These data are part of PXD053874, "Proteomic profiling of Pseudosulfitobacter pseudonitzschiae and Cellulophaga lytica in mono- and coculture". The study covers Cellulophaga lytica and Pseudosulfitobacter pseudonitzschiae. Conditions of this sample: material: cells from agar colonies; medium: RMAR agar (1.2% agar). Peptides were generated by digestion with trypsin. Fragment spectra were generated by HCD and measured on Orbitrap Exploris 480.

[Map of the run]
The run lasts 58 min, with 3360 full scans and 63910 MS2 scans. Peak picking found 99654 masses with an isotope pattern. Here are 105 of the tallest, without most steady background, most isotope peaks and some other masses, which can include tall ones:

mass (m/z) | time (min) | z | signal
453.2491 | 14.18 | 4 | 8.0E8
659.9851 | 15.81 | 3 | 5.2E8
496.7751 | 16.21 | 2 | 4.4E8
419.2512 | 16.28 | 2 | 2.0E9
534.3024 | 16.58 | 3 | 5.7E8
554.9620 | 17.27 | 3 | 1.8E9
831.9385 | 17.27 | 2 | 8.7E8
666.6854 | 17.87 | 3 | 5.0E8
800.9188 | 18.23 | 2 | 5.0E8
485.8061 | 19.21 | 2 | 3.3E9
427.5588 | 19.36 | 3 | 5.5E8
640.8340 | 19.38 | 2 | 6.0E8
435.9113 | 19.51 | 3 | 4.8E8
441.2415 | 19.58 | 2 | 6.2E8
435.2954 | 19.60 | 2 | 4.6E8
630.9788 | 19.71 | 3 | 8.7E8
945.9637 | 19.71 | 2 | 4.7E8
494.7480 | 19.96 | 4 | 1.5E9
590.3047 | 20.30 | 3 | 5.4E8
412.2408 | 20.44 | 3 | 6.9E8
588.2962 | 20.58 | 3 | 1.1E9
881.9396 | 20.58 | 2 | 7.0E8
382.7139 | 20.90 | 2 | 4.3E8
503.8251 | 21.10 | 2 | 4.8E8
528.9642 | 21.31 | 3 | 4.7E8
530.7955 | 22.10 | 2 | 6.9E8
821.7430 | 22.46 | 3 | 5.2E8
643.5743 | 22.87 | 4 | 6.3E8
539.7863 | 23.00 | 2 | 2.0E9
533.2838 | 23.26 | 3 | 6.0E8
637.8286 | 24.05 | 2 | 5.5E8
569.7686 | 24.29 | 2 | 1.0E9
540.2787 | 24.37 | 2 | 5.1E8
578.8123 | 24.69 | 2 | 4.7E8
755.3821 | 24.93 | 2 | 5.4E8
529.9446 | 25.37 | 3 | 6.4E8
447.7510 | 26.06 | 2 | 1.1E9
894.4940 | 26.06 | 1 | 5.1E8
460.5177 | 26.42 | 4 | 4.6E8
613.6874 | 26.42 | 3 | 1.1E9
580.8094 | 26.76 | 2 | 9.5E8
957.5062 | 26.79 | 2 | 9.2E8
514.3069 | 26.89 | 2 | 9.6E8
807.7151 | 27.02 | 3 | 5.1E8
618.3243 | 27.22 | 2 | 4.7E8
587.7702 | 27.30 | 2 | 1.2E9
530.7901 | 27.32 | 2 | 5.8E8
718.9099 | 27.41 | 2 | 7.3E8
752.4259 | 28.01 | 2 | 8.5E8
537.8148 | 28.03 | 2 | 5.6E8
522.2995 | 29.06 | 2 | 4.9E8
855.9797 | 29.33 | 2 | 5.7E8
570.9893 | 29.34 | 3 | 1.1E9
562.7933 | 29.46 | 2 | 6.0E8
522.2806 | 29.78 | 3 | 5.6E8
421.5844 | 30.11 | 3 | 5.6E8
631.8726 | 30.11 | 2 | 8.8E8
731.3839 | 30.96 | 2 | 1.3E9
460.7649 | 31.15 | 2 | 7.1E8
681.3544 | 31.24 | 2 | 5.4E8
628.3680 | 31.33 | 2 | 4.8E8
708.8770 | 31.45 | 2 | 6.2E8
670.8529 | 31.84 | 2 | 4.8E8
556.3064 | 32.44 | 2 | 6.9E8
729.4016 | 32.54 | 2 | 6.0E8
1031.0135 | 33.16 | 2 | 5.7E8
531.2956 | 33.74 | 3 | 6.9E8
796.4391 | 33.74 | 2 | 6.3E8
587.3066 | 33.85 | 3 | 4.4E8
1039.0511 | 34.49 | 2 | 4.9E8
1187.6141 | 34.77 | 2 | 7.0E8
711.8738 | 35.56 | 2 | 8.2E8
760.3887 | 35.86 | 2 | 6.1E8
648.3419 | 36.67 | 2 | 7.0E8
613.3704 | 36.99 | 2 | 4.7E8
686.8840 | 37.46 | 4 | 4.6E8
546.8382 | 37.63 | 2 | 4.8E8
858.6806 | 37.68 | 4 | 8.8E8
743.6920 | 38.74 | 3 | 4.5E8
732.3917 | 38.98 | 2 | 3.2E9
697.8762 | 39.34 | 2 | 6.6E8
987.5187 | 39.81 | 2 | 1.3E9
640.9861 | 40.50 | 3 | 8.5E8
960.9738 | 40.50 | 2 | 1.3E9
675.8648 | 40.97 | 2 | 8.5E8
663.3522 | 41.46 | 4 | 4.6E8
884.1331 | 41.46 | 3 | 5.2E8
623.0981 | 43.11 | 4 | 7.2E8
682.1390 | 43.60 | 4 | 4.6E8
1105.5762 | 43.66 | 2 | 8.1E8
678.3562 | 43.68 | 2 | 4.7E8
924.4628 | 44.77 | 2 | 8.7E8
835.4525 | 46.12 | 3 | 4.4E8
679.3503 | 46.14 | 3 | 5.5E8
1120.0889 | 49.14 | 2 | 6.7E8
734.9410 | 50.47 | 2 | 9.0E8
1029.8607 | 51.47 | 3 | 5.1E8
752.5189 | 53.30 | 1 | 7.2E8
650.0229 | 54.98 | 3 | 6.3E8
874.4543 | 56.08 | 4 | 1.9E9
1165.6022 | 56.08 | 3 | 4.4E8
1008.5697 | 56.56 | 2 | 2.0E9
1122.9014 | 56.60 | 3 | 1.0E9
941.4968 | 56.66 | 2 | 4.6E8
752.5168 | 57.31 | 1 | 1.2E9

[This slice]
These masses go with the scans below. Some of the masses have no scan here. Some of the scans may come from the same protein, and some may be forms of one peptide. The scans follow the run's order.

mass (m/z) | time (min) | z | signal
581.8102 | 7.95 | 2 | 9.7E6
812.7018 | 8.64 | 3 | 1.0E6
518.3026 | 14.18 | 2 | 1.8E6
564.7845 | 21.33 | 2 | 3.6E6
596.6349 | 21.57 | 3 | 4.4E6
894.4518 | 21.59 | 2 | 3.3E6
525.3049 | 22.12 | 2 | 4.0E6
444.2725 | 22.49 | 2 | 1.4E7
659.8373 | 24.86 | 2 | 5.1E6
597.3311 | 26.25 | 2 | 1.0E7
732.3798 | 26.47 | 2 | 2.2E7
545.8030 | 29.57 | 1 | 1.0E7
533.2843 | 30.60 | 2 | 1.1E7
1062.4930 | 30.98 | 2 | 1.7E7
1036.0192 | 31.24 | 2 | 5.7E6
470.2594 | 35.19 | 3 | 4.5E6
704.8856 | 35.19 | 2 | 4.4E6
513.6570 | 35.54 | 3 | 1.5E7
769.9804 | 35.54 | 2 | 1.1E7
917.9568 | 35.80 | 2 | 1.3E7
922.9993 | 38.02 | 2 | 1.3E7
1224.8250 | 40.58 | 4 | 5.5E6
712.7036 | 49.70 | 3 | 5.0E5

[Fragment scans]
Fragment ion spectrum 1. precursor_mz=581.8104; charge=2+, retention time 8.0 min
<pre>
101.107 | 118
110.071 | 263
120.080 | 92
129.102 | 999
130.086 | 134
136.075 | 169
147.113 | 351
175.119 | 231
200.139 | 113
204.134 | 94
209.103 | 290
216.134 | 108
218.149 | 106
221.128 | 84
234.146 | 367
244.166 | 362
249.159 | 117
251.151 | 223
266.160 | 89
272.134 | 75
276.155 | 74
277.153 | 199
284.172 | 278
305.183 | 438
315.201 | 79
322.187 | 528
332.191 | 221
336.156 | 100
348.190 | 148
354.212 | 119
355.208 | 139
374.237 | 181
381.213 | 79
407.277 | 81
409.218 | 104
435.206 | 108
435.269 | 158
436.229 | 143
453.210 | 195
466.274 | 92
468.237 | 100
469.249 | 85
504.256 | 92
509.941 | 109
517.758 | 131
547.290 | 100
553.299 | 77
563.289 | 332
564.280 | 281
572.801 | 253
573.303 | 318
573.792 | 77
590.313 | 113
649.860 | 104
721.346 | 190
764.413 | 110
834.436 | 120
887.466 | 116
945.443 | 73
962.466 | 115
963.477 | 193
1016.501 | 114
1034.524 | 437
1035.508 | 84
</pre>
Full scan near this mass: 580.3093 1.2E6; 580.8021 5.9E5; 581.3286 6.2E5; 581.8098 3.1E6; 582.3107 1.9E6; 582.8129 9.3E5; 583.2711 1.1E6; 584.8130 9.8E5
Ranking:
* KAELMGKEEK (prob. 99%)
From: Uncharacterized protein (Celly_2077, F0REC3)
Ions assigned: 129.102 (y1-H2O), 1034.524 (y9), 147.113 (y1), 573.303 (b5), 572.801 (precursor-H2O^2+), 963.477 (y8), 721.346 (y6), 130.086 (y1-NH3), 517.758 (y9^2+), 834.436 (y7), 101.107 (a1), 887.466 (b8), 1016.501 (b9), 200.139 (b2), 590.313 (y5), 276.155 (y2)

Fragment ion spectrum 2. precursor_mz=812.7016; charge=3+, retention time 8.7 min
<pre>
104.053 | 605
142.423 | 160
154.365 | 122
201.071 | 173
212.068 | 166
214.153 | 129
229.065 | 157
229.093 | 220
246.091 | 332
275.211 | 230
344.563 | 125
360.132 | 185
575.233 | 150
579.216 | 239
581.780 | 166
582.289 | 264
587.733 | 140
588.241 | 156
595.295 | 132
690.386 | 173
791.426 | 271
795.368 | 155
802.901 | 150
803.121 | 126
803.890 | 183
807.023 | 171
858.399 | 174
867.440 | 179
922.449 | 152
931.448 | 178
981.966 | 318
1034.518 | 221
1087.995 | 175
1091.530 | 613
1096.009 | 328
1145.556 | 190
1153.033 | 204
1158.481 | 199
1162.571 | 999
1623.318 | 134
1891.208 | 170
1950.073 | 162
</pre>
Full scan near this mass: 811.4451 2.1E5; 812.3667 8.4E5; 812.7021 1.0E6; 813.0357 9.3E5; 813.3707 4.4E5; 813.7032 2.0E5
Ranking:
* MNNNTEQNN(deam)NVAGNETSDNVKK (prob. 30%)
* MNNNTEQN(deam)NNVAGNETSDNVKK (prob. 30%)
* MNNNTEQNNN(deam)VAGNETSDNVKK (prob. 15%)
* MNNNTEQ(deam)NNNVAGNETSDNVKK (prob. 5%)
The fragments leave the site open.
From: Uncharacterized protein (Celly_2077, F0REC3)
Ions assigned, taking the likeliest candidate: 1162.571 (y11), 1091.530 (y10), 104.053 (imm(M)), 246.091 (b2), 1096.009 (y20^2+), 981.966 (y18^2+), 791.426 (y7), 275.211 (y2), 1034.518 (y9), 229.093 (internal NN), 1153.033 (y21^2+), 1145.556 (y11-NH3), 360.132 (b3), 931.448 (y17^2+), 858.399 (y16-NH3^2+), 690.386 (y6), 807.023 (precursor-NH3^3+), 581.780 (y11^2+), 229.065 (b2-NH3), 922.449 (y17-H2O^2+), 575.233 (b5), 802.901 (y15^2+)

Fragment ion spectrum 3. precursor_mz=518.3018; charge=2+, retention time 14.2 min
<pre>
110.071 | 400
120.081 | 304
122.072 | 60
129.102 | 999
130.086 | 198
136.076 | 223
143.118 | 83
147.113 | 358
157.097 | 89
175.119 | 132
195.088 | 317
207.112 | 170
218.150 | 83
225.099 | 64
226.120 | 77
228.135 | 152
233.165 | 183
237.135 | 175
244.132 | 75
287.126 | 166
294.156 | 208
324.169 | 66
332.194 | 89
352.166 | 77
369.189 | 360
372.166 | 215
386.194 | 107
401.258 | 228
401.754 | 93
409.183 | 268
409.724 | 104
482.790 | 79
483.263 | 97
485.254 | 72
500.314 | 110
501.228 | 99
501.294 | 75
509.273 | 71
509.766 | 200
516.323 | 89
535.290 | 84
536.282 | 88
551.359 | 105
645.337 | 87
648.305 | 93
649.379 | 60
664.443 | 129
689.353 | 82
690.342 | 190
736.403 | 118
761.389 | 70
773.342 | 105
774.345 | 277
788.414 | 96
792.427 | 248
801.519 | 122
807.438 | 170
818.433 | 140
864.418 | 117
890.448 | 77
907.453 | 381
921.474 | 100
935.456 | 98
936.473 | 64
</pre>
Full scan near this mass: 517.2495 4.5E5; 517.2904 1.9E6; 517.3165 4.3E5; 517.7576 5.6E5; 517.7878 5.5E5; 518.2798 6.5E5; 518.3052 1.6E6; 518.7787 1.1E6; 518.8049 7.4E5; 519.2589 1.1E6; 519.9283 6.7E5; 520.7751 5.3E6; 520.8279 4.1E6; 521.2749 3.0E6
Ranking:
* AYHIYLKK (prob. 90%)
From: Small-conductance mechanosensitive channel (Celly_3154, F0RE16)
Ions assigned: 129.102 (y1-H2O), 110.071 (imm(H)), 147.113 (y1), 401.258 (y6^2+), 136.076 (imm(Y)), 372.166 (b3), 130.086 (y1-NH3), 207.112 (a2), 664.443 (y5), 551.359 (y4), 648.305 (b5), 482.790 (y7^2+), 485.254 (b4), 761.389 (b6)

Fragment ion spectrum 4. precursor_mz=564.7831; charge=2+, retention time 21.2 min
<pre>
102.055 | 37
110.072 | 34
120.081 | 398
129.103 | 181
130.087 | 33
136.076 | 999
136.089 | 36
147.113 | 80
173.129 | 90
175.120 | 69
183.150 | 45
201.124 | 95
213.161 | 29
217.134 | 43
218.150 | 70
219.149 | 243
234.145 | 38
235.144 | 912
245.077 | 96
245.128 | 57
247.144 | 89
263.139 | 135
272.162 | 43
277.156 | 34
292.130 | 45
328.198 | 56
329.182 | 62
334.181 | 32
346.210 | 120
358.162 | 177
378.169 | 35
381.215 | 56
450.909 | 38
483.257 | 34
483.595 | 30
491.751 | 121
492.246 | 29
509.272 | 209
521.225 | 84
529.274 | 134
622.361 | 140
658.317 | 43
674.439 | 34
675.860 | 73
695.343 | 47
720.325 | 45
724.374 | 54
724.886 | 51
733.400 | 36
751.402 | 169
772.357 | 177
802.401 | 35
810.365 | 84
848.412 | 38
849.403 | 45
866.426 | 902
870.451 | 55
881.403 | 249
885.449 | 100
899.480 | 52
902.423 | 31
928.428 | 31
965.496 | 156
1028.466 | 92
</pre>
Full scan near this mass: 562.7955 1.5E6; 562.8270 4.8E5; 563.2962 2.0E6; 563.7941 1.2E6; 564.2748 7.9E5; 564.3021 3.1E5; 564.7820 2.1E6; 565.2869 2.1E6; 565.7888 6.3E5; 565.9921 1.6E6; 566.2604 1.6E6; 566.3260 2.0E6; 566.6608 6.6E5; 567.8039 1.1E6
Ranking:
* YVDELYQAK (prob. 99%)
From: Uncharacterized protein (Celly_2077, F0REC3)
Ions assigned: 136.076 (imm(Y)), 235.144 (a2), 866.426 (y7), 509.272 (y4), 129.103 (y1-H2O), 358.162 (internal DEL), 751.402 (y6), 965.496 (y8), 622.361 (y5), 263.139 (b2), 346.210 (y3), 245.077 (internal DE), 201.124 (y2-NH3), 521.225 (internal DELY), 147.113 (y1), 218.150 (y2), 329.182 (y3-NH3), 245.128 (b2-H2O), 328.198 (y3-H2O), 849.403 (y7-NH3), 292.130 (internal YQ), 848.412 (y7-H2O), 102.055 (imm(E)), 733.400 (y6-H2O), 378.169 (b3), 277.156 (internal LY), 483.257 (y8^2+), 130.087 (y1-NH3), 492.246 (y4-NH3)

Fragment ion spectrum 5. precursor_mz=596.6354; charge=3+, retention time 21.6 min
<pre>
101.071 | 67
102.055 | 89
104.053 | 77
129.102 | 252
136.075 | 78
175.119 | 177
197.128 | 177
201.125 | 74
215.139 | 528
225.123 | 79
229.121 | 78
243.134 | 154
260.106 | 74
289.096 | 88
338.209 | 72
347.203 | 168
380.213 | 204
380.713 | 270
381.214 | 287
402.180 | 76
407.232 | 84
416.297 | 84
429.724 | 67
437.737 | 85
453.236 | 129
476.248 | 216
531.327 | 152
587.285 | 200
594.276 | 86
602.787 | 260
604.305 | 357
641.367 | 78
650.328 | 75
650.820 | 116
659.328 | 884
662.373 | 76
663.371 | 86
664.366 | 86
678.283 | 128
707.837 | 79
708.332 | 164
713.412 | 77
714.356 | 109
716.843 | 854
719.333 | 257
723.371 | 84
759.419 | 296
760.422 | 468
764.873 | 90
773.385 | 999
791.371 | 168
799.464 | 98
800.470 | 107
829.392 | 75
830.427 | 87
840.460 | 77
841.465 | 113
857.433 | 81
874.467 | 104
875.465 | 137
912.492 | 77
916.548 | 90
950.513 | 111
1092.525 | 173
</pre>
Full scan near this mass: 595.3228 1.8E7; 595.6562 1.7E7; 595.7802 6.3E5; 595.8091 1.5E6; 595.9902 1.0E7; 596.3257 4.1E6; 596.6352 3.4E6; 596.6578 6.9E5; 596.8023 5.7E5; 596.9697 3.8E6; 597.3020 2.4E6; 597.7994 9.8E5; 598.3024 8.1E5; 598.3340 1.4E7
Ranking:
* ELLDIRNNTDQEATR (prob. 99%)
From: Uncharacterized protein (Celly_2077, F0REC3)
Ions assigned: 773.385 (y13^2+), 659.328 (y11^2+), 716.843 (y12^2+), 215.139 (a2), 604.305 (y5), 602.787 (y10^2+), 719.333 (y6), 476.248 (y4), 175.119 (y1), 347.203 (y3), 708.332 (y12-NH3^2+), 243.134 (b2), 453.236 (b4-H2O), 650.820 (y11-NH3^2+), 950.513 (b8-H2O), 764.873 (y13-NH3^2+), 102.055 (a1), 594.276 (y10-NH3^2+), 707.837 (y12-H2O^2+), 225.123 (b2-H2O), 402.180 (y7-NH3^2+), 650.328 (y11-H2O^2+), 338.209 (b3-H2O), 101.071 (imm(Q))

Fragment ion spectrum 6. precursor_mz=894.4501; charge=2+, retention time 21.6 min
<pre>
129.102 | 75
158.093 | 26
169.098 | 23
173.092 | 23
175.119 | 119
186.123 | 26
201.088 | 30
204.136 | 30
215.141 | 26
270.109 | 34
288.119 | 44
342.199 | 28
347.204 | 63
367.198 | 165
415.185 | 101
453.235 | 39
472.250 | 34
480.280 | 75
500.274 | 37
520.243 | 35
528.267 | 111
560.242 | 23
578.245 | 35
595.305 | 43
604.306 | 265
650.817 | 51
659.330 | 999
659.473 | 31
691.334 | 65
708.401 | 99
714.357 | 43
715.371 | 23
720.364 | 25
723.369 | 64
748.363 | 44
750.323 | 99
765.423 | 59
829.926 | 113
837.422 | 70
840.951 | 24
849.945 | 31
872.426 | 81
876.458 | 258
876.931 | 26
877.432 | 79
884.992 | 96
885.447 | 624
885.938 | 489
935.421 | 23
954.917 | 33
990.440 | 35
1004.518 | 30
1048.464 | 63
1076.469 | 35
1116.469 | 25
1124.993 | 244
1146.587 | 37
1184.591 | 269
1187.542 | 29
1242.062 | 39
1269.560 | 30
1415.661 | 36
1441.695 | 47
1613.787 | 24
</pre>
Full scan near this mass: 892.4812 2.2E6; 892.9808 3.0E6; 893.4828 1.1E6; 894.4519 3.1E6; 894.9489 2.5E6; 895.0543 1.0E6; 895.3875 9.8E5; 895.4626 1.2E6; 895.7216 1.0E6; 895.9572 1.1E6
Same neutral mass as scan 5, at another charge and at about the same time. Recurring here: scan 5's y1, y3, y5 and y11^2+.
Ranking:
* ELLDIRNNTDQEATR (prob. 90%)
From: Uncharacterized protein (Celly_2077, F0REC3)
Ions assigned: 659.330 (y11^2+), 885.447 (precursor-H2O^2+), 885.938 (precursor-NH3^2+), 1184.591 (b10), 604.306 (y5), 175.119 (y1), 829.926 (y14^2+), 1048.464 (y9), 347.204 (y3), 650.817 (y11-NH3^2+), 1441.695 (b12), 748.363 (b13-NH3^2+), 453.235 (b4-H2O), 1415.661 (y12-NH3), 201.088 (internal EA), 1187.542 (y10-NH3), 158.093 (y1-NH3), 215.141 (a2), 1613.787 (b14), 173.092 (internal AT)

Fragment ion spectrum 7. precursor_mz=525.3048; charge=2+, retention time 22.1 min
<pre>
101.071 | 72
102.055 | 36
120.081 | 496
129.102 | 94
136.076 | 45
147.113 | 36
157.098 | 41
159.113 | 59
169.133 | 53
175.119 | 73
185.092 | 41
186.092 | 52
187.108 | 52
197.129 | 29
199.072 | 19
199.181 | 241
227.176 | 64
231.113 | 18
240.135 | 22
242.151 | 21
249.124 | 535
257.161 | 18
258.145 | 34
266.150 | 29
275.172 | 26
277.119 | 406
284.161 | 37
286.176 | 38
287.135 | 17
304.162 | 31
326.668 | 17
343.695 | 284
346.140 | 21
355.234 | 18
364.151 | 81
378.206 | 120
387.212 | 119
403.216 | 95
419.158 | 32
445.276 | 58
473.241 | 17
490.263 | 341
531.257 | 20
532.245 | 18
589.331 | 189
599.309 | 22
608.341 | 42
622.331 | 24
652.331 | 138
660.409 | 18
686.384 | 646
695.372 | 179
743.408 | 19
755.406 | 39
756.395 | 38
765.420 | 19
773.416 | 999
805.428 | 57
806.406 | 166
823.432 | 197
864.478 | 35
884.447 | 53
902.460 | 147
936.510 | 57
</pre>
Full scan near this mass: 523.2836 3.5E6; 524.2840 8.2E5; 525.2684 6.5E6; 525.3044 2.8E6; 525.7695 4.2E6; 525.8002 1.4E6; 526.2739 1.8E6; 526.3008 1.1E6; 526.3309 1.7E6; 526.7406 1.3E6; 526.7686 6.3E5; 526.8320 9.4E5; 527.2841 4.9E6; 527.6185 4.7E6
Ranking:
* LLQSYGLQK (prob. 99%)
From: peptidoglycan glycosyltransferase (Celly_1119, F0RFJ9)
Ions assigned: 199.181 (a2), 823.432 (y7), 695.372 (y6), 806.406 (y7-NH3), 403.216 (y7-H2O^2+), 129.102 (y1-H2O), 101.071 (imm(Q)), 227.176 (b2), 445.276 (y4), 805.428 (y7-H2O), 936.510 (y8), 136.076 (imm(Y)), 608.341 (y5), 147.113 (y1), 258.145 (y2-NH3), 275.172 (y2), 257.161 (y2-H2O), 355.234 (b3)
Probably co-isolated: SVVIPGSYTK [z=2] - 187.108 (b2), 286.176 (b3), 652.331 (y6), 765.420 (y7), 864.478 (y8)

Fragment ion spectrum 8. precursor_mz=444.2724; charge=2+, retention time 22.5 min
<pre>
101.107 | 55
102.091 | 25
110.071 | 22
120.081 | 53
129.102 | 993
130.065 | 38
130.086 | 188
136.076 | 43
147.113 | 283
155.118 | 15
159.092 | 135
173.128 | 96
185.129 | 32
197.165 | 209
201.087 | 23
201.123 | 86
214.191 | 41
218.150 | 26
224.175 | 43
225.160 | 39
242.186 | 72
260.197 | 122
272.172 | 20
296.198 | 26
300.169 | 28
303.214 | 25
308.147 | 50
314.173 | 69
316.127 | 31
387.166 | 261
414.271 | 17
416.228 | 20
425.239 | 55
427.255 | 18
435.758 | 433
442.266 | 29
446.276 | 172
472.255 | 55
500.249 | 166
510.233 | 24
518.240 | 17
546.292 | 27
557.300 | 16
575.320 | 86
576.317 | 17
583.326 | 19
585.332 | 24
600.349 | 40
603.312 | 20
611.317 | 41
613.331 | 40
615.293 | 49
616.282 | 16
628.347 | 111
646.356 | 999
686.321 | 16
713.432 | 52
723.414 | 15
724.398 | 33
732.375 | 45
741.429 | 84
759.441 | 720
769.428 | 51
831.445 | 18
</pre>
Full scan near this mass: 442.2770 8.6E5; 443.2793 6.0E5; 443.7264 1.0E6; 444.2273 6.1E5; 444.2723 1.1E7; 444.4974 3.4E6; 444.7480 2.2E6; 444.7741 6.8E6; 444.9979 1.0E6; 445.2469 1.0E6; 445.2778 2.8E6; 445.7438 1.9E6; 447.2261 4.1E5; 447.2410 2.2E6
Ranking:
* KIAEWLK (prob. 99%)
From: Uncharacterized protein (Celly_2077, F0REC3)
Ions assigned: 646.356 (y5), 129.102 (y1-H2O), 759.441 (y6), 435.758 (precursor-NH3^2+), 147.113 (y1), 387.166 (internal AEW), 130.086 (y1-NH3), 446.276 (y3), 500.249 (internal IAEW), 159.092 (imm(W)), 260.197 (y2), 628.347 (b5), 575.320 (y4), 741.429 (b6), 242.186 (b2), 314.173 (internal IAE), 425.239 (b4-NH3), 101.107 (a1), 713.432 (a6), 224.175 (b2-H2O), 214.191 (a2), 611.317 (b5-NH3), 600.349 (a5), 225.160 (b2-NH3), 724.398 (b6-NH3), 185.129 (internal IA), 316.127 (internal EW), 442.266 (b4), 300.169 (internal WL), 296.198 (b3-NH3), 201.087 (internal AE), 414.271 (a4), 723.414 (b6-H2O)

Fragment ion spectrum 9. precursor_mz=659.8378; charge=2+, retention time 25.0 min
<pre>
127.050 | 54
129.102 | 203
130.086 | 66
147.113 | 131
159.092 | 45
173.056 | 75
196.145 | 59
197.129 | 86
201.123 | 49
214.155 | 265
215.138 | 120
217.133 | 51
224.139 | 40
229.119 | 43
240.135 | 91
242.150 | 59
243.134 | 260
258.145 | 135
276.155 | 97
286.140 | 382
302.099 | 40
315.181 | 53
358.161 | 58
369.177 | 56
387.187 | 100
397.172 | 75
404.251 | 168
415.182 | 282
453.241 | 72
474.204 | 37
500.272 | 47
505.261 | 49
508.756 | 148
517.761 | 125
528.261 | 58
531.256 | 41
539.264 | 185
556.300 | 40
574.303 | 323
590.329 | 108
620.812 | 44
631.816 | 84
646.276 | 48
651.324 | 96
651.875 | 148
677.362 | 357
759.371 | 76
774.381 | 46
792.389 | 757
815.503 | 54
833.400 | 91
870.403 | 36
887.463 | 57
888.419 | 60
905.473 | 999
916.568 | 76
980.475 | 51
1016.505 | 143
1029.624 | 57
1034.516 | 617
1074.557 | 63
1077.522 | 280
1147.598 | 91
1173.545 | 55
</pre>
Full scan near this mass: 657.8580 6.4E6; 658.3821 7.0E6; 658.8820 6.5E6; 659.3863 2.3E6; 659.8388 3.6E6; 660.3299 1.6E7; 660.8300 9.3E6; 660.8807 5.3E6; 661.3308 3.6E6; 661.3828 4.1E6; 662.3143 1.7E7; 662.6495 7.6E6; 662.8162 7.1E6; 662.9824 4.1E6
Ranking:
* QIPFNDVSAEAK (prob. 85%)
From: Uncharacterized protein (Celly_2077, F0REC3)
Ions assigned: 1077.522 (y10), 214.155 (a2), 129.102 (y1-H2O), 539.264 (y10^2+), 147.113 (y1), 651.324 (precursor-NH3^2+), 833.400 (y8), 130.086 (y1-NH3), 242.150 (b2), 980.475 (y9), 201.123 (y2-NH3), 505.261 (y5), 224.139 (b2-H2O)

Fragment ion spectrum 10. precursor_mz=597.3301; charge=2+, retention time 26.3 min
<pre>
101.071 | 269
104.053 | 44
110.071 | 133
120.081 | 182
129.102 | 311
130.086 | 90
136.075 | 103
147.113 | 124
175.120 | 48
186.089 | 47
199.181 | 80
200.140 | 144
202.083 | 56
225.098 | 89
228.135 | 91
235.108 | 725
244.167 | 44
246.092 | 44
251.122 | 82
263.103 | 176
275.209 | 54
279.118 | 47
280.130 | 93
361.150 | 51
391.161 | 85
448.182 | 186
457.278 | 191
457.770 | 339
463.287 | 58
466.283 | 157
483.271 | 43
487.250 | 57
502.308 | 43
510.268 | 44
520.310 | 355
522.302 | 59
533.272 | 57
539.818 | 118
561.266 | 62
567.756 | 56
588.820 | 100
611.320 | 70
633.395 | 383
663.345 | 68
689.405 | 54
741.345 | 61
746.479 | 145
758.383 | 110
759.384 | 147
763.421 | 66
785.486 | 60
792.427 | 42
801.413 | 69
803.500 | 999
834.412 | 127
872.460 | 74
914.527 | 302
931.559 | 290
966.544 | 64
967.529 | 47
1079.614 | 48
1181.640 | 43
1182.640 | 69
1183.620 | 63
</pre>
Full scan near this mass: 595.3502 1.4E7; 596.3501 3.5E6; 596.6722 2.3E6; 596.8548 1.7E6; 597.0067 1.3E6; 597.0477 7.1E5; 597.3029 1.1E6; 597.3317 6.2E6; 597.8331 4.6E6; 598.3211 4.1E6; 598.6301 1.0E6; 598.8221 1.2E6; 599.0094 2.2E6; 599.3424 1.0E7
Ranking:
* DFQGLLGSTKK (prob. 99%)
From: Uncharacterized protein (Celly_2077, F0REC3)
Ions assigned: 803.500 (y8), 235.108 (a2), 633.395 (y6), 520.310 (y5), 457.770 (y9-NH3^2+), 129.102 (y1-H2O), 914.527 (y9-NH3), 931.559 (y9), 101.071 (imm(Q)), 457.278 (y9-H2O^2+), 448.182 (b4), 120.081 (imm(F)), 263.103 (b2), 466.283 (y9^2+), 746.479 (y7), 147.113 (y1), 539.818 (y10^2+), 588.820 (precursor-NH3^2+), 130.086 (y1-NH3), 391.161 (b3), 561.266 (b5), 785.486 (y8-H2O), 463.287 (y4), 533.272 (a5), 275.209 (y2), 186.089 (internal QG)

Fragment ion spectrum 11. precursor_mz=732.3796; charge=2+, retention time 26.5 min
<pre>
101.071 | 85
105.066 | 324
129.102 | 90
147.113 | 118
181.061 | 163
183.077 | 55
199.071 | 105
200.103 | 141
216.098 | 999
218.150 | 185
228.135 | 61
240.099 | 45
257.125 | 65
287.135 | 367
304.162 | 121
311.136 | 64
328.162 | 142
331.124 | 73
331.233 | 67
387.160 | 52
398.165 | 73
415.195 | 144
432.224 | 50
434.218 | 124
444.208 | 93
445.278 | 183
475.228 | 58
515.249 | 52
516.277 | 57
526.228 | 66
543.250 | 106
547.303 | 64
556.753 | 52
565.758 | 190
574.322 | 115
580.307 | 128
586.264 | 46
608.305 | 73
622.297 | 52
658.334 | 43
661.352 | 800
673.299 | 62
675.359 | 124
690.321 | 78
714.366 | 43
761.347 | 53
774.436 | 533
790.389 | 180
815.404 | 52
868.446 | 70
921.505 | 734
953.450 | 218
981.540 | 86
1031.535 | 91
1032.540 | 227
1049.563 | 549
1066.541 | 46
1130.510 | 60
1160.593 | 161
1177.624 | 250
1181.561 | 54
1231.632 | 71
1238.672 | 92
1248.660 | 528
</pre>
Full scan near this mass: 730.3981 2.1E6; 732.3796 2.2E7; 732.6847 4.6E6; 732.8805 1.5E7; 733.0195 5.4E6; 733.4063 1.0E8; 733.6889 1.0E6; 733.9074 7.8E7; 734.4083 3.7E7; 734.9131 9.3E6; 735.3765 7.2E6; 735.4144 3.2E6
Ranking:
* SQAQQFISENIAK (prob. 99%)
From: Uncharacterized protein (Celly_2077, F0REC3)
Ions assigned: 216.098 (b2), 661.352 (y6), 921.505 (y8), 1049.563 (y9), 774.436 (y7), 1248.660 (y11), 287.135 (b3), 1177.624 (y10), 1032.540 (y9-NH3), 218.150 (y2), 445.278 (y4), 1160.593 (y10-NH3), 415.195 (b4), 328.162 (internal QAQ), 200.103 (internal QA), 580.307 (y10-H2O^2+), 147.113 (y1), 574.322 (y5), 543.250 (b5), 199.071 (b2-NH3), 444.208 (internal ISEN), 129.102 (y1-H2O), 101.071 (imm(Q)), 690.321 (b6), 331.124 (internal SEN), 398.165 (b4-NH3), 1231.632 (y11-NH3), 331.233 (y3), 526.228 (b5-NH3), 257.125 (internal QQ), 673.299 (b6-NH3), 228.135 (internal NI), 475.228 (internal AQQF), 516.277 (y9-H2O^2+)
Probably co-isolated: AEDRNKETADIYDQLGMAR [z=3] - 434.218 (y4), 547.303 (y5), 675.359 (y6), 790.389 (y7), 953.450 (y8), 1066.541 (y9), 1130.510 (b10), 1181.561 (y10)

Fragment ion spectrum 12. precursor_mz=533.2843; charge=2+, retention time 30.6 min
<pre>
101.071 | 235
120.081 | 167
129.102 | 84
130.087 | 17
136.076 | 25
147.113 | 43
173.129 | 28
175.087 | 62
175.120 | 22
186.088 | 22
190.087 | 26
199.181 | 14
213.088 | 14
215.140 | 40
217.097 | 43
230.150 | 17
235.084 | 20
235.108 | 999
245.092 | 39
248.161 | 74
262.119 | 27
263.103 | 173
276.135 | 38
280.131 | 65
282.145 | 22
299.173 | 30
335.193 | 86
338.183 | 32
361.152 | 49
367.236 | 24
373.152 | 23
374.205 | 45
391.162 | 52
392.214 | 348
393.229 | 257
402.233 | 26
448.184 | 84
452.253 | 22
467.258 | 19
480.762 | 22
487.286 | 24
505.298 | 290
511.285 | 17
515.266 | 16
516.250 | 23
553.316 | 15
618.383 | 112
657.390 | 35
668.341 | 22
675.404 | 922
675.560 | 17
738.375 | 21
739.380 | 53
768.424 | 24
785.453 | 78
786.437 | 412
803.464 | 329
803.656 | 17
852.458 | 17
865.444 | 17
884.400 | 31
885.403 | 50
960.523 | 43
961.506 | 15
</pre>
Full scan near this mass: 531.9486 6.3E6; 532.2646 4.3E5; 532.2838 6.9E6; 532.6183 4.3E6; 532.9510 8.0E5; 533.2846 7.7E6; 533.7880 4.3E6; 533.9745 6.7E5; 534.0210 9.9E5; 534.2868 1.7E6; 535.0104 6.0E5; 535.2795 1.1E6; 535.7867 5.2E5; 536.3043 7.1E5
Against scan 10, the neutral mass is about 128.09 Da lighter. Shared peaks include scan 10's b2, b3, b4 and y1. Shifted by that mass: scan 10's y4 to 335.193 (y3 here), y5 to 392.214 (y4 here), y6 to 505.298 (y5 here), y7 to 618.383 (y6 here), y8 to 675.404 (y7 here).
Ranking:
* DFQGLLGSTK (prob. 99%)
From: Uncharacterized protein (Celly_2077, F0REC3)
Ions assigned: 235.108 (a2), 675.404 (y7), 786.437 (y8-NH3), 392.214 (y4), 803.464 (y8), 505.298 (y5), 393.229 (y8-H2O^2+), 101.071 (imm(Q)), 263.103 (b2), 120.081 (imm(F)), 618.383 (y6), 335.193 (y3), 448.184 (b4), 129.102 (y1-H2O), 785.453 (y8-H2O), 248.161 (y2), 391.162 (b3), 374.205 (y4-H2O), 147.113 (y1), 245.092 (b2-H2O), 276.135 (internal FQ), 657.390 (y7-H2O), 299.173 (internal QGL), 402.233 (y8^2+), 487.286 (y5-H2O), 373.152 (b3-H2O), 186.088 (internal QG), 467.258 (y9-NH3^2+), 130.087 (y1-NH3), 230.150 (y2-H2O)

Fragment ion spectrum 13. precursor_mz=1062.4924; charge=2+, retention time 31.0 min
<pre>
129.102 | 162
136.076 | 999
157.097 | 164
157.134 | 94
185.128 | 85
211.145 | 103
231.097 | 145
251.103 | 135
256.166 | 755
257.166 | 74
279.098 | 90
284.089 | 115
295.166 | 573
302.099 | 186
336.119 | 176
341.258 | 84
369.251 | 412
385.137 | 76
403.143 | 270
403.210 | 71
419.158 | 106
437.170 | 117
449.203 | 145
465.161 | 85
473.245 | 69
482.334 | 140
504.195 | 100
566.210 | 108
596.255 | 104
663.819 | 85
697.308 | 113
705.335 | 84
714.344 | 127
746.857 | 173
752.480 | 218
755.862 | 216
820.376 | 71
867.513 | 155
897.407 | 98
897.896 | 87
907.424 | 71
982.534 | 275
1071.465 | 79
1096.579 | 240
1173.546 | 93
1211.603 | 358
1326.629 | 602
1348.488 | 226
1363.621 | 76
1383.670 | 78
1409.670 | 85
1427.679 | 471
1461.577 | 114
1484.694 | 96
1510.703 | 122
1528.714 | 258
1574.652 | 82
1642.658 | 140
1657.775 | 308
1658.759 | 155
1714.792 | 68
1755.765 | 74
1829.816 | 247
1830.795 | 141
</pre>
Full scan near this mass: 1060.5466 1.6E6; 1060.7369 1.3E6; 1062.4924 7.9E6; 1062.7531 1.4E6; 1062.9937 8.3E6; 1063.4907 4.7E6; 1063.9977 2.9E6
Ranking:
* GVVLINRDDNDDTTEGDYI (prob. 99%)
From: Small-conductance mechanosensitive channel (Celly_3154, F0RE16)
Ions assigned: 136.076 (imm(Y)), 256.166 (b3), 1326.629 (b12), 295.166 (y2), 1427.679 (b13), 369.251 (b4), 1211.603 (b11), 1657.775 (b15), 982.534 (b9), 1528.714 (b14), 1829.816 (b17), 1096.579 (b10), 752.480 (b7), 755.862 (b14-H2O^2+), 302.099 (internal EGD), 336.119 (internal GDY), 157.097 (b2), 129.102 (a2), 867.513 (b8), 231.097 (internal TE), 449.203 (y4-H2O), 482.334 (b5), 1642.658 (y14), 251.103 (internal DY-CO), 714.344 (b13^2+), 1510.703 (b14-H2O), 284.089 (internal EGD-H2O), 697.308 (y6), 596.255 (y5), 279.098 (internal DY), 465.161 (internal EGDY), 1409.670 (b13-H2O), 663.819 (b12^2+), 705.335 (b13-H2O^2+), 341.258 (a4), 820.376 (b15-H2O^2+), 1714.792 (b16)

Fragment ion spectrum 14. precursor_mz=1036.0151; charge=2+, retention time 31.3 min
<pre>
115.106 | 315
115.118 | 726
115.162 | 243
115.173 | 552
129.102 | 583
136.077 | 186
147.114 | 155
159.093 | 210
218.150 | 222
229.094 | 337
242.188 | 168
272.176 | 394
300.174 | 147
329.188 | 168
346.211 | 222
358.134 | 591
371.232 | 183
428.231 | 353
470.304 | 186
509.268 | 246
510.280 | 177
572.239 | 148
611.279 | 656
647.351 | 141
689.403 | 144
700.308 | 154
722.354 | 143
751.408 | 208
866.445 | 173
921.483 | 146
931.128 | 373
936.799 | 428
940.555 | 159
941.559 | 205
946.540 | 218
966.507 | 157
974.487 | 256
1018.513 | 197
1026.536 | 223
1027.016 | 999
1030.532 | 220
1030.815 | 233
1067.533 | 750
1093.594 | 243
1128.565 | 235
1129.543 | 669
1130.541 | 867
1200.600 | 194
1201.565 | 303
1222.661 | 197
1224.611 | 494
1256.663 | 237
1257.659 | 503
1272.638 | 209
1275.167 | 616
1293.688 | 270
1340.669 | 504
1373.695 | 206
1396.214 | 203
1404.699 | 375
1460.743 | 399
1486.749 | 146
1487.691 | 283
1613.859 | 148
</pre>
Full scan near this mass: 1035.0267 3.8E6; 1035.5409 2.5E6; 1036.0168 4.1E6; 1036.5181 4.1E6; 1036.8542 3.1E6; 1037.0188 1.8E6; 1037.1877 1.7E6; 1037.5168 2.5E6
Ranking:
* NNEVDQIKYVDELYQAK selected as M+2 (prob. 80%)
* NNEVDQ(deam)IKYVDELYQAK selected as M+1 (prob. 10%)
A deamidated peptide is hard to tell from a heavier isotope of the unmodified one.
From: Uncharacterized protein (Celly_2077, F0REC3)
Ions assigned, taking the likeliest candidate: 358.134 (b3), 129.102 (y1-H2O), 1257.659 (y10 M+1), 229.094 (b2), 509.268 (y4), 1256.663 (y10), 1128.565 (y9), 218.150 (y2), 346.211 (y3), 751.408 (y6), 136.077 (imm(Y)), 866.445 (y7), 329.188 (y3-NH3), 147.114 (y1), 700.308 (b6), 572.239 (b5)

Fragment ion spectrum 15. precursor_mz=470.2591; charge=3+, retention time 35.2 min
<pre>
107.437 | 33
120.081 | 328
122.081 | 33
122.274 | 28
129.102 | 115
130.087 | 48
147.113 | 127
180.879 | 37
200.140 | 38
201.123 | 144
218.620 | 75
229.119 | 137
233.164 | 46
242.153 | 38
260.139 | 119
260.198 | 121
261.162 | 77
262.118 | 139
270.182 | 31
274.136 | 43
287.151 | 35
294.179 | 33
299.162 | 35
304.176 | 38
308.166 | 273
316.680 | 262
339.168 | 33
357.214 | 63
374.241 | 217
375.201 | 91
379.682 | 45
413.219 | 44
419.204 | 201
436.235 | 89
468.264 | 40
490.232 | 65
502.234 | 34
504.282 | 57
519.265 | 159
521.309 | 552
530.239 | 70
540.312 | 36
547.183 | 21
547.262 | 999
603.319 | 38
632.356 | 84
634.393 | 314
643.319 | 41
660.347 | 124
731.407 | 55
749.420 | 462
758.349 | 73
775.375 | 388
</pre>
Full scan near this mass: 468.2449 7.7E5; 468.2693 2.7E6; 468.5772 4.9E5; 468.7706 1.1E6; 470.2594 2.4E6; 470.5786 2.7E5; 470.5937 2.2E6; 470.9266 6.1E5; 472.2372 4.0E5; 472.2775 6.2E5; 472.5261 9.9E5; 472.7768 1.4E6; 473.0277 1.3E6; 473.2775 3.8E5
Ranking:
* FRDQLDLFNLK (prob. 99%)
From: peptidoglycan glycosyltransferase (Celly_1119, F0RFJ9)
Ions assigned: 547.262 (b4), 521.309 (y4), 749.420 (y6), 775.375 (b6), 120.081 (imm(F)), 634.393 (y5), 374.241 (y3), 419.204 (b3), 519.265 (a4), 201.123 (internal LD-CO), 262.118 (internal FN), 229.119 (internal LD), 147.113 (y1), 660.347 (b5), 260.198 (y2), 129.102 (y1-H2O), 375.201 (internal LFN), 632.356 (a5), 261.162 (y4^2+), 758.349 (b6-NH3), 530.239 (b4-NH3), 490.232 (internal DLFN), 357.214 (y3-NH3), 504.282 (y4-NH3), 731.407 (y6-H2O), 130.087 (y1-NH3), 379.682 (b6-NH3^2+), 274.136 (b4^2+), 643.319 (b5-NH3), 242.153 (internal QL), 304.176 (b2), 287.151 (b2-NH3)

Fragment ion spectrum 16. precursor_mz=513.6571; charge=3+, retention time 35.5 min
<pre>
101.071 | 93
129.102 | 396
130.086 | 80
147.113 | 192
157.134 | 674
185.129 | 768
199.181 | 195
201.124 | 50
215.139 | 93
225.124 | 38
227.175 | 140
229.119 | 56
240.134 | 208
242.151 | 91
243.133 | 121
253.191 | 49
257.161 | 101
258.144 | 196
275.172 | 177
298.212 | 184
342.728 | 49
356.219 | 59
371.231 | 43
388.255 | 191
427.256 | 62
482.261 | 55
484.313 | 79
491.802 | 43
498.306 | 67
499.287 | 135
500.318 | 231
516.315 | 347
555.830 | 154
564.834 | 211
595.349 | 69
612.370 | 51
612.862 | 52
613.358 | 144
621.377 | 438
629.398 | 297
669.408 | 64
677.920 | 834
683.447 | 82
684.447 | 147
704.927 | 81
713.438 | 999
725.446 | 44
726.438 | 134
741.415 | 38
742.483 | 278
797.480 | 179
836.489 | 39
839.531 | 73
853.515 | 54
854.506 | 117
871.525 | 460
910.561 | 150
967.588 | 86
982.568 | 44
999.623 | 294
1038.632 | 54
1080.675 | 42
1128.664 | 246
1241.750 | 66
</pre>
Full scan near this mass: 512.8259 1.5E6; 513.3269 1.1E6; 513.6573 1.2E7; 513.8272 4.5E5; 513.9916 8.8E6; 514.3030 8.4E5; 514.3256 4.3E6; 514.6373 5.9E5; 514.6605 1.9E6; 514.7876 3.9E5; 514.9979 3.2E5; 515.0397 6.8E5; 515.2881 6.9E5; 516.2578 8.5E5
Ranking:
* IALLEKELIQLQK (prob. 99%)
From: Uncharacterized protein (Celly_2077, F0REC3)
Ions assigned: 713.438 (y12^2+), 677.920 (y11^2+), 185.129 (b2), 157.134 (a2), 871.525 (y7), 621.377 (y10^2+), 129.102 (y1-H2O), 516.315 (y4), 629.398 (y5), 999.623 (y8), 742.483 (y6), 1128.664 (y9), 500.318 (y8^2+), 564.834 (y9^2+), 258.144 (y2-NH3), 199.181 (internal LL-CO), 147.113 (y1), 388.255 (y3), 298.212 (b3), 797.480 (b7), 275.172 (y2), 555.830 (y9-H2O^2+), 910.561 (b8), 227.175 (internal LL), 499.287 (y4-NH3), 243.133 (internal LE), 854.506 (y7-NH3), 257.161 (y2-H2O), 215.139 (internal LE-CO), 101.071 (imm(Q)), 242.151 (internal IQ), 704.927 (y12-NH3^2+), 130.086 (y1-NH3), 484.313 (internal LLEK), 498.306 (y4-H2O), 1241.750 (y10), 669.408 (y11-NH3^2+), 427.256 (internal ALLE), 356.219 (internal LLE), 853.515 (y7-H2O), 612.862 (y10-NH3^2+), 612.370 (y5-NH3), 491.802 (y8-NH3^2+), 371.231 (y3-NH3), 225.124 (internal LE-H2O)

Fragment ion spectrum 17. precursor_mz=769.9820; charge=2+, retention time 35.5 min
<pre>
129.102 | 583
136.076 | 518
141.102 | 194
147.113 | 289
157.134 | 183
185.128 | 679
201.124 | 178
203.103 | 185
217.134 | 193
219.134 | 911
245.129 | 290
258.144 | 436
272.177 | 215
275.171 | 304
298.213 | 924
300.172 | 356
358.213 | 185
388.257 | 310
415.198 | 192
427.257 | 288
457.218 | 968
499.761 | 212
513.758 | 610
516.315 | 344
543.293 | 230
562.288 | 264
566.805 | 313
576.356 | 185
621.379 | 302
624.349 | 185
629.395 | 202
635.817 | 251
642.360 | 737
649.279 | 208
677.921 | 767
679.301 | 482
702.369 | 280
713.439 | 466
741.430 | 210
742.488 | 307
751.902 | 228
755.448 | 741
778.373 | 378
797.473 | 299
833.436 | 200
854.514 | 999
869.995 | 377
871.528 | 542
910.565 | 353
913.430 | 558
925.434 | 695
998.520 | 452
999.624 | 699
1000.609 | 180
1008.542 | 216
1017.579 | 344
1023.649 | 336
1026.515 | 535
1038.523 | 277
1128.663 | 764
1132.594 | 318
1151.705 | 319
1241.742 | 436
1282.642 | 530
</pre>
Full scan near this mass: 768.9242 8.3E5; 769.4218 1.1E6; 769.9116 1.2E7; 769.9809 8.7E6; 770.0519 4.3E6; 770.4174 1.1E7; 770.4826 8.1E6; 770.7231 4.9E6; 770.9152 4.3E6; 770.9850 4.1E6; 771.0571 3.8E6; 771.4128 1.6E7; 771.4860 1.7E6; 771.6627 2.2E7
Same neutral mass as scan 16, in a different charge state and at about the same time. The peaks in common include scan 16's y6, y7, y8, y9, y10, y10^2+, y11^2+ and y12^2+.
Ranking:
* IALLEKELIQLQK (prob. 99%)
From: Uncharacterized protein (Celly_2077, F0REC3)
Ions assigned: 298.213 (b3), 677.921 (y11^2+), 1128.663 (y9), 999.624 (y8), 185.128 (b2), 129.102 (y1-H2O), 871.528 (y7), 713.439 (y12^2+), 1241.742 (y10), 258.144 (y2-NH3), 910.565 (b8), 516.315 (y4), 1023.649 (b9), 1151.705 (b10), 388.257 (y3), 742.488 (y6), 275.171 (y2), 621.379 (y10^2+), 797.473 (b7), 147.113 (y1), 427.257 (y7-H2O^2+), 629.395 (y5), 576.356 (b10^2+), 157.134 (a2)
Probably co-isolated: LWDKVIVYDSTTV [z=2] - 219.134 (y2), 300.172 (b2), 415.198 (b3), 543.293 (b4), 642.360 (b5), 755.448 (b6), 854.514 (b7), 1017.579 (b8)

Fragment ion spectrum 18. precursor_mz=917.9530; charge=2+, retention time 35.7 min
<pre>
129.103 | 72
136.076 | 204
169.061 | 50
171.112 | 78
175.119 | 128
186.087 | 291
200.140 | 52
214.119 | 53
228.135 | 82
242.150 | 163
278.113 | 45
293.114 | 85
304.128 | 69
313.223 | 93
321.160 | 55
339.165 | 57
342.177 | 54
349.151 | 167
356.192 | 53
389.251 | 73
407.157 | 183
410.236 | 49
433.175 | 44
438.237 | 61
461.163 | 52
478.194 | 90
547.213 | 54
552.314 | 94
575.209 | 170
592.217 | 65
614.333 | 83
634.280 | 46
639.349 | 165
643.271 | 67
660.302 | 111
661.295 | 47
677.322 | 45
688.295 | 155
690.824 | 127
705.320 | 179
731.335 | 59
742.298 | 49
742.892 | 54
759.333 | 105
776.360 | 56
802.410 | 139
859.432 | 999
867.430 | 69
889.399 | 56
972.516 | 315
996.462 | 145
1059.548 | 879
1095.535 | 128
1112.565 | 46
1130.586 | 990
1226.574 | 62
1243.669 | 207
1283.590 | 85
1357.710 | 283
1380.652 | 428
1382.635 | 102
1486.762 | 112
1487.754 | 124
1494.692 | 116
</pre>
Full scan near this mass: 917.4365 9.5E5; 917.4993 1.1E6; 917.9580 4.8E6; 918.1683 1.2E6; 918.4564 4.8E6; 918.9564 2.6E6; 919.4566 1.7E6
Ranking:
* ANYENLASIGYSYTIR (prob. 99%)
From: Uncharacterized protein (Celly_2077, F0REC3)
Ions assigned: 859.432 (y7), 1130.586 (y10), 1059.548 (y9), 972.516 (y8), 186.087 (b2), 1357.710 (y12), 1243.669 (y11), 136.076 (imm(Y)), 407.157 (internal NYE), 705.320 (b6), 575.209 (b5-NH3), 349.151 (b3), 639.349 (y5), 688.295 (b6-NH3), 802.410 (y6), 175.119 (y1), 1487.754 (y13 M+1), 1486.762 (y13), 759.333 (b7-NH3), 552.314 (y4), 478.194 (b4), 293.114 (internal YE), 1283.590 (b12), 228.135 (internal NL), 389.251 (y3), 776.360 (b7), 321.160 (a3), 200.140 (internal NL-CO), 461.163 (b4-NH3), 169.061 (b2-NH3), 1112.565 (y10-H2O), 278.113 (internal NY), 677.322 (a6)
Probably co-isolated: IGAVNPGMVETEFSEVR [z=2] - 171.112 (b2), 242.150 (b3), 996.462 (y8), 1095.535 (y9), 1226.574 (y10), 1380.652 (y12), 1494.692 (y13)

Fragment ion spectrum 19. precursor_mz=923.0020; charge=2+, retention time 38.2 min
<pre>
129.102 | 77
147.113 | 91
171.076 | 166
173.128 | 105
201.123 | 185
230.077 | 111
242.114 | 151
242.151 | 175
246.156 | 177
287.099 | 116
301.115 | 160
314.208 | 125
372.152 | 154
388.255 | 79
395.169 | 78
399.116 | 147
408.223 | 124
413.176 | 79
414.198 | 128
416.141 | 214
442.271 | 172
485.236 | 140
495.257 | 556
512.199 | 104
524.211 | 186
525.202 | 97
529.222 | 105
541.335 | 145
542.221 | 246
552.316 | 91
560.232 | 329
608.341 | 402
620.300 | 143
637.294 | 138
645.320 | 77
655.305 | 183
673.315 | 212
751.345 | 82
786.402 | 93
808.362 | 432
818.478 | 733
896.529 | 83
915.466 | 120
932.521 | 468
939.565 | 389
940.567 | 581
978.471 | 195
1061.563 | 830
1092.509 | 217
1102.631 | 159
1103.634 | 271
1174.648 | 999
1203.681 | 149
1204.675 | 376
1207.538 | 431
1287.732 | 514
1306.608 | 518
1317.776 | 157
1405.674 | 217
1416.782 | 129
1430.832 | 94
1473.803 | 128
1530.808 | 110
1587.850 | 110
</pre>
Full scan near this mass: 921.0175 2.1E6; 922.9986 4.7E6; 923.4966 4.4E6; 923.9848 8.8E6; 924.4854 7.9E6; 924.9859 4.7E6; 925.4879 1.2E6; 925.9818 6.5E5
Ranking:
* DNGELLTYPNNLLLQK (prob. 90%)
From: Small-conductance mechanosensitive channel (Celly_3154, F0RE16)
Ions assigned: 939.565 (y8), 416.141 (b4), 1102.631 (y9), 1203.681 (y10), 399.116 (b4-NH3), 287.099 (b3), 230.077 (b2), 529.222 (b5), 512.199 (b5-NH3), 147.113 (y1), 388.255 (y3), 129.102 (y1-H2O)

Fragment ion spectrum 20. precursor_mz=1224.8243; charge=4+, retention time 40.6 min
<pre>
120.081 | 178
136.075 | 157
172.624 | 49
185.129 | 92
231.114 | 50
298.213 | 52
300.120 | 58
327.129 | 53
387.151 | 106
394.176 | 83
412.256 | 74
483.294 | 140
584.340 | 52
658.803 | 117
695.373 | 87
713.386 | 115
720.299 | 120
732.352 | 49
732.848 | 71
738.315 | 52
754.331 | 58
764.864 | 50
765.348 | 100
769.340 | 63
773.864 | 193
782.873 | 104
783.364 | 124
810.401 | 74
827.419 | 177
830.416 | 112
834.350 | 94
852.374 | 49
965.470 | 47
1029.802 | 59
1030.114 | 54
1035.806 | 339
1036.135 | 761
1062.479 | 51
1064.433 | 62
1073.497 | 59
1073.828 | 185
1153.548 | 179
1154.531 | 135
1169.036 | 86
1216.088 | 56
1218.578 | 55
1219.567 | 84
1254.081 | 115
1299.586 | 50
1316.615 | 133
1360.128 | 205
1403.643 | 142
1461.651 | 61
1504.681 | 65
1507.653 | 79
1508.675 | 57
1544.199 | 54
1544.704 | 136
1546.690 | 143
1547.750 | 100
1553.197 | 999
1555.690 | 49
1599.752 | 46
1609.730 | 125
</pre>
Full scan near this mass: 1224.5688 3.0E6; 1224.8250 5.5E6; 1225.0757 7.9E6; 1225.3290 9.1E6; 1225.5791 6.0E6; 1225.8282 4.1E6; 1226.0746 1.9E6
Ranking: no confident match

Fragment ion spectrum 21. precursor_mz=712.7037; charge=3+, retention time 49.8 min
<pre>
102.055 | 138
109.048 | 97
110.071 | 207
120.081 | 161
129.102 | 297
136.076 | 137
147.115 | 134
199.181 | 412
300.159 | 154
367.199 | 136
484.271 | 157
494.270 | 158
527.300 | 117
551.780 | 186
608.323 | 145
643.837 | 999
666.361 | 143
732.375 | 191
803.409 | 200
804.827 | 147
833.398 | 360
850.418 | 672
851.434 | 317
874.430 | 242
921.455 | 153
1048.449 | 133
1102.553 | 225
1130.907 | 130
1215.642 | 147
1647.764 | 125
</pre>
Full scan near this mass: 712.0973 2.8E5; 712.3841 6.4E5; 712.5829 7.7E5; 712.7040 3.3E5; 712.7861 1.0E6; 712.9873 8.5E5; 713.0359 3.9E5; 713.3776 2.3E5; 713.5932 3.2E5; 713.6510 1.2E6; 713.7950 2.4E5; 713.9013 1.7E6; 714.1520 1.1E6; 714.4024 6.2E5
Ranking: unknown

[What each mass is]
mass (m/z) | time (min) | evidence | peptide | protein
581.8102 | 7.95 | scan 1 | KAELMGKEEK | Uncharacterized protein (F0REC3)
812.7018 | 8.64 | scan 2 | MNNNTEQNN(deam)NVAGNETSDNVKK (site uncertain) | Uncharacterized protein (F0REC3)
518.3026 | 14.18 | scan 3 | AYHIYLKK | Small-conductance mechanosensitive channel (F0RE16)
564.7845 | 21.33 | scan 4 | YVDELYQAK | Uncharacterized protein (F0REC3)
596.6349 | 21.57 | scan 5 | ELLDIRNNTDQEATR | Uncharacterized protein (F0REC3)
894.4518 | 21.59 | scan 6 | ELLDIRNNTDQEATR | Uncharacterized protein (F0REC3)
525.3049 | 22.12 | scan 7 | LLQSYGLQK | peptidoglycan glycosyltransferase (F0RFJ9)
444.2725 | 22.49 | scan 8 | KIAEWLK | Uncharacterized protein (F0REC3)
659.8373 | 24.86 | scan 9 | QIPFNDVSAEAK | Uncharacterized protein (F0REC3)
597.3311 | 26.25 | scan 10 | DFQGLLGSTKK | Uncharacterized protein (F0REC3)
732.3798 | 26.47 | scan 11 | SQAQQFISENIAK | Uncharacterized protein (F0REC3)
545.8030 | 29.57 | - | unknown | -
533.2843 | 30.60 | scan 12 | DFQGLLGSTK | Uncharacterized protein (F0REC3)
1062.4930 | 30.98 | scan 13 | GVVLINRDDNDDTTEGDYI | Small-conductance mechanosensitive channel (F0RE16)
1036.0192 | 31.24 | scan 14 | NNEVDQIKYVDELYQAK selected as M+2 (uncertain) | Uncharacterized protein (F0REC3)
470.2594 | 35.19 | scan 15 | FRDQLDLFNLK | peptidoglycan glycosyltransferase (F0RFJ9)
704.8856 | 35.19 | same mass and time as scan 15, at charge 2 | FRDQLDLFNLK | peptidoglycan glycosyltransferase (F0RFJ9)
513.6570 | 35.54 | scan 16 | IALLEKELIQLQK | Uncharacterized protein (F0REC3)
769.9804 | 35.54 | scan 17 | IALLEKELIQLQK | Uncharacterized protein (F0REC3)
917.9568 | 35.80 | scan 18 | ANYENLASIGYSYTIR | Uncharacterized protein (F0REC3)
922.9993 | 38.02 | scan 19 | DNGELLTYPNNLLLQK | Small-conductance mechanosensitive channel (F0RE16)
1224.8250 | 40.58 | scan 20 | unknown | -
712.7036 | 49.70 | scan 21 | unknown | -

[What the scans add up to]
- Scans 1, 2, 4, 5, 6, 8, 9, 10, 11, 12, 14, 16, 17 and 18: 12 peptides of Uncharacterized protein (Celly_2077, F0REC3). These scans cover residues 1-33, 37-51, 283-295, 378-417, 422-449 and 480-486 of its 501 residues.
- Scans 3, 13 and 19: 3 peptides of Small-conductance mechanosensitive channel (Celly_3154, F0RE16). These scans cover residues 138-180 of its 180 residues.
- Scans 7 and 15: 2 peptides of peptidoglycan glycosyltransferase (Celly_1119, F0RFJ9). These scans cover residues 410-429 of its 790 residues.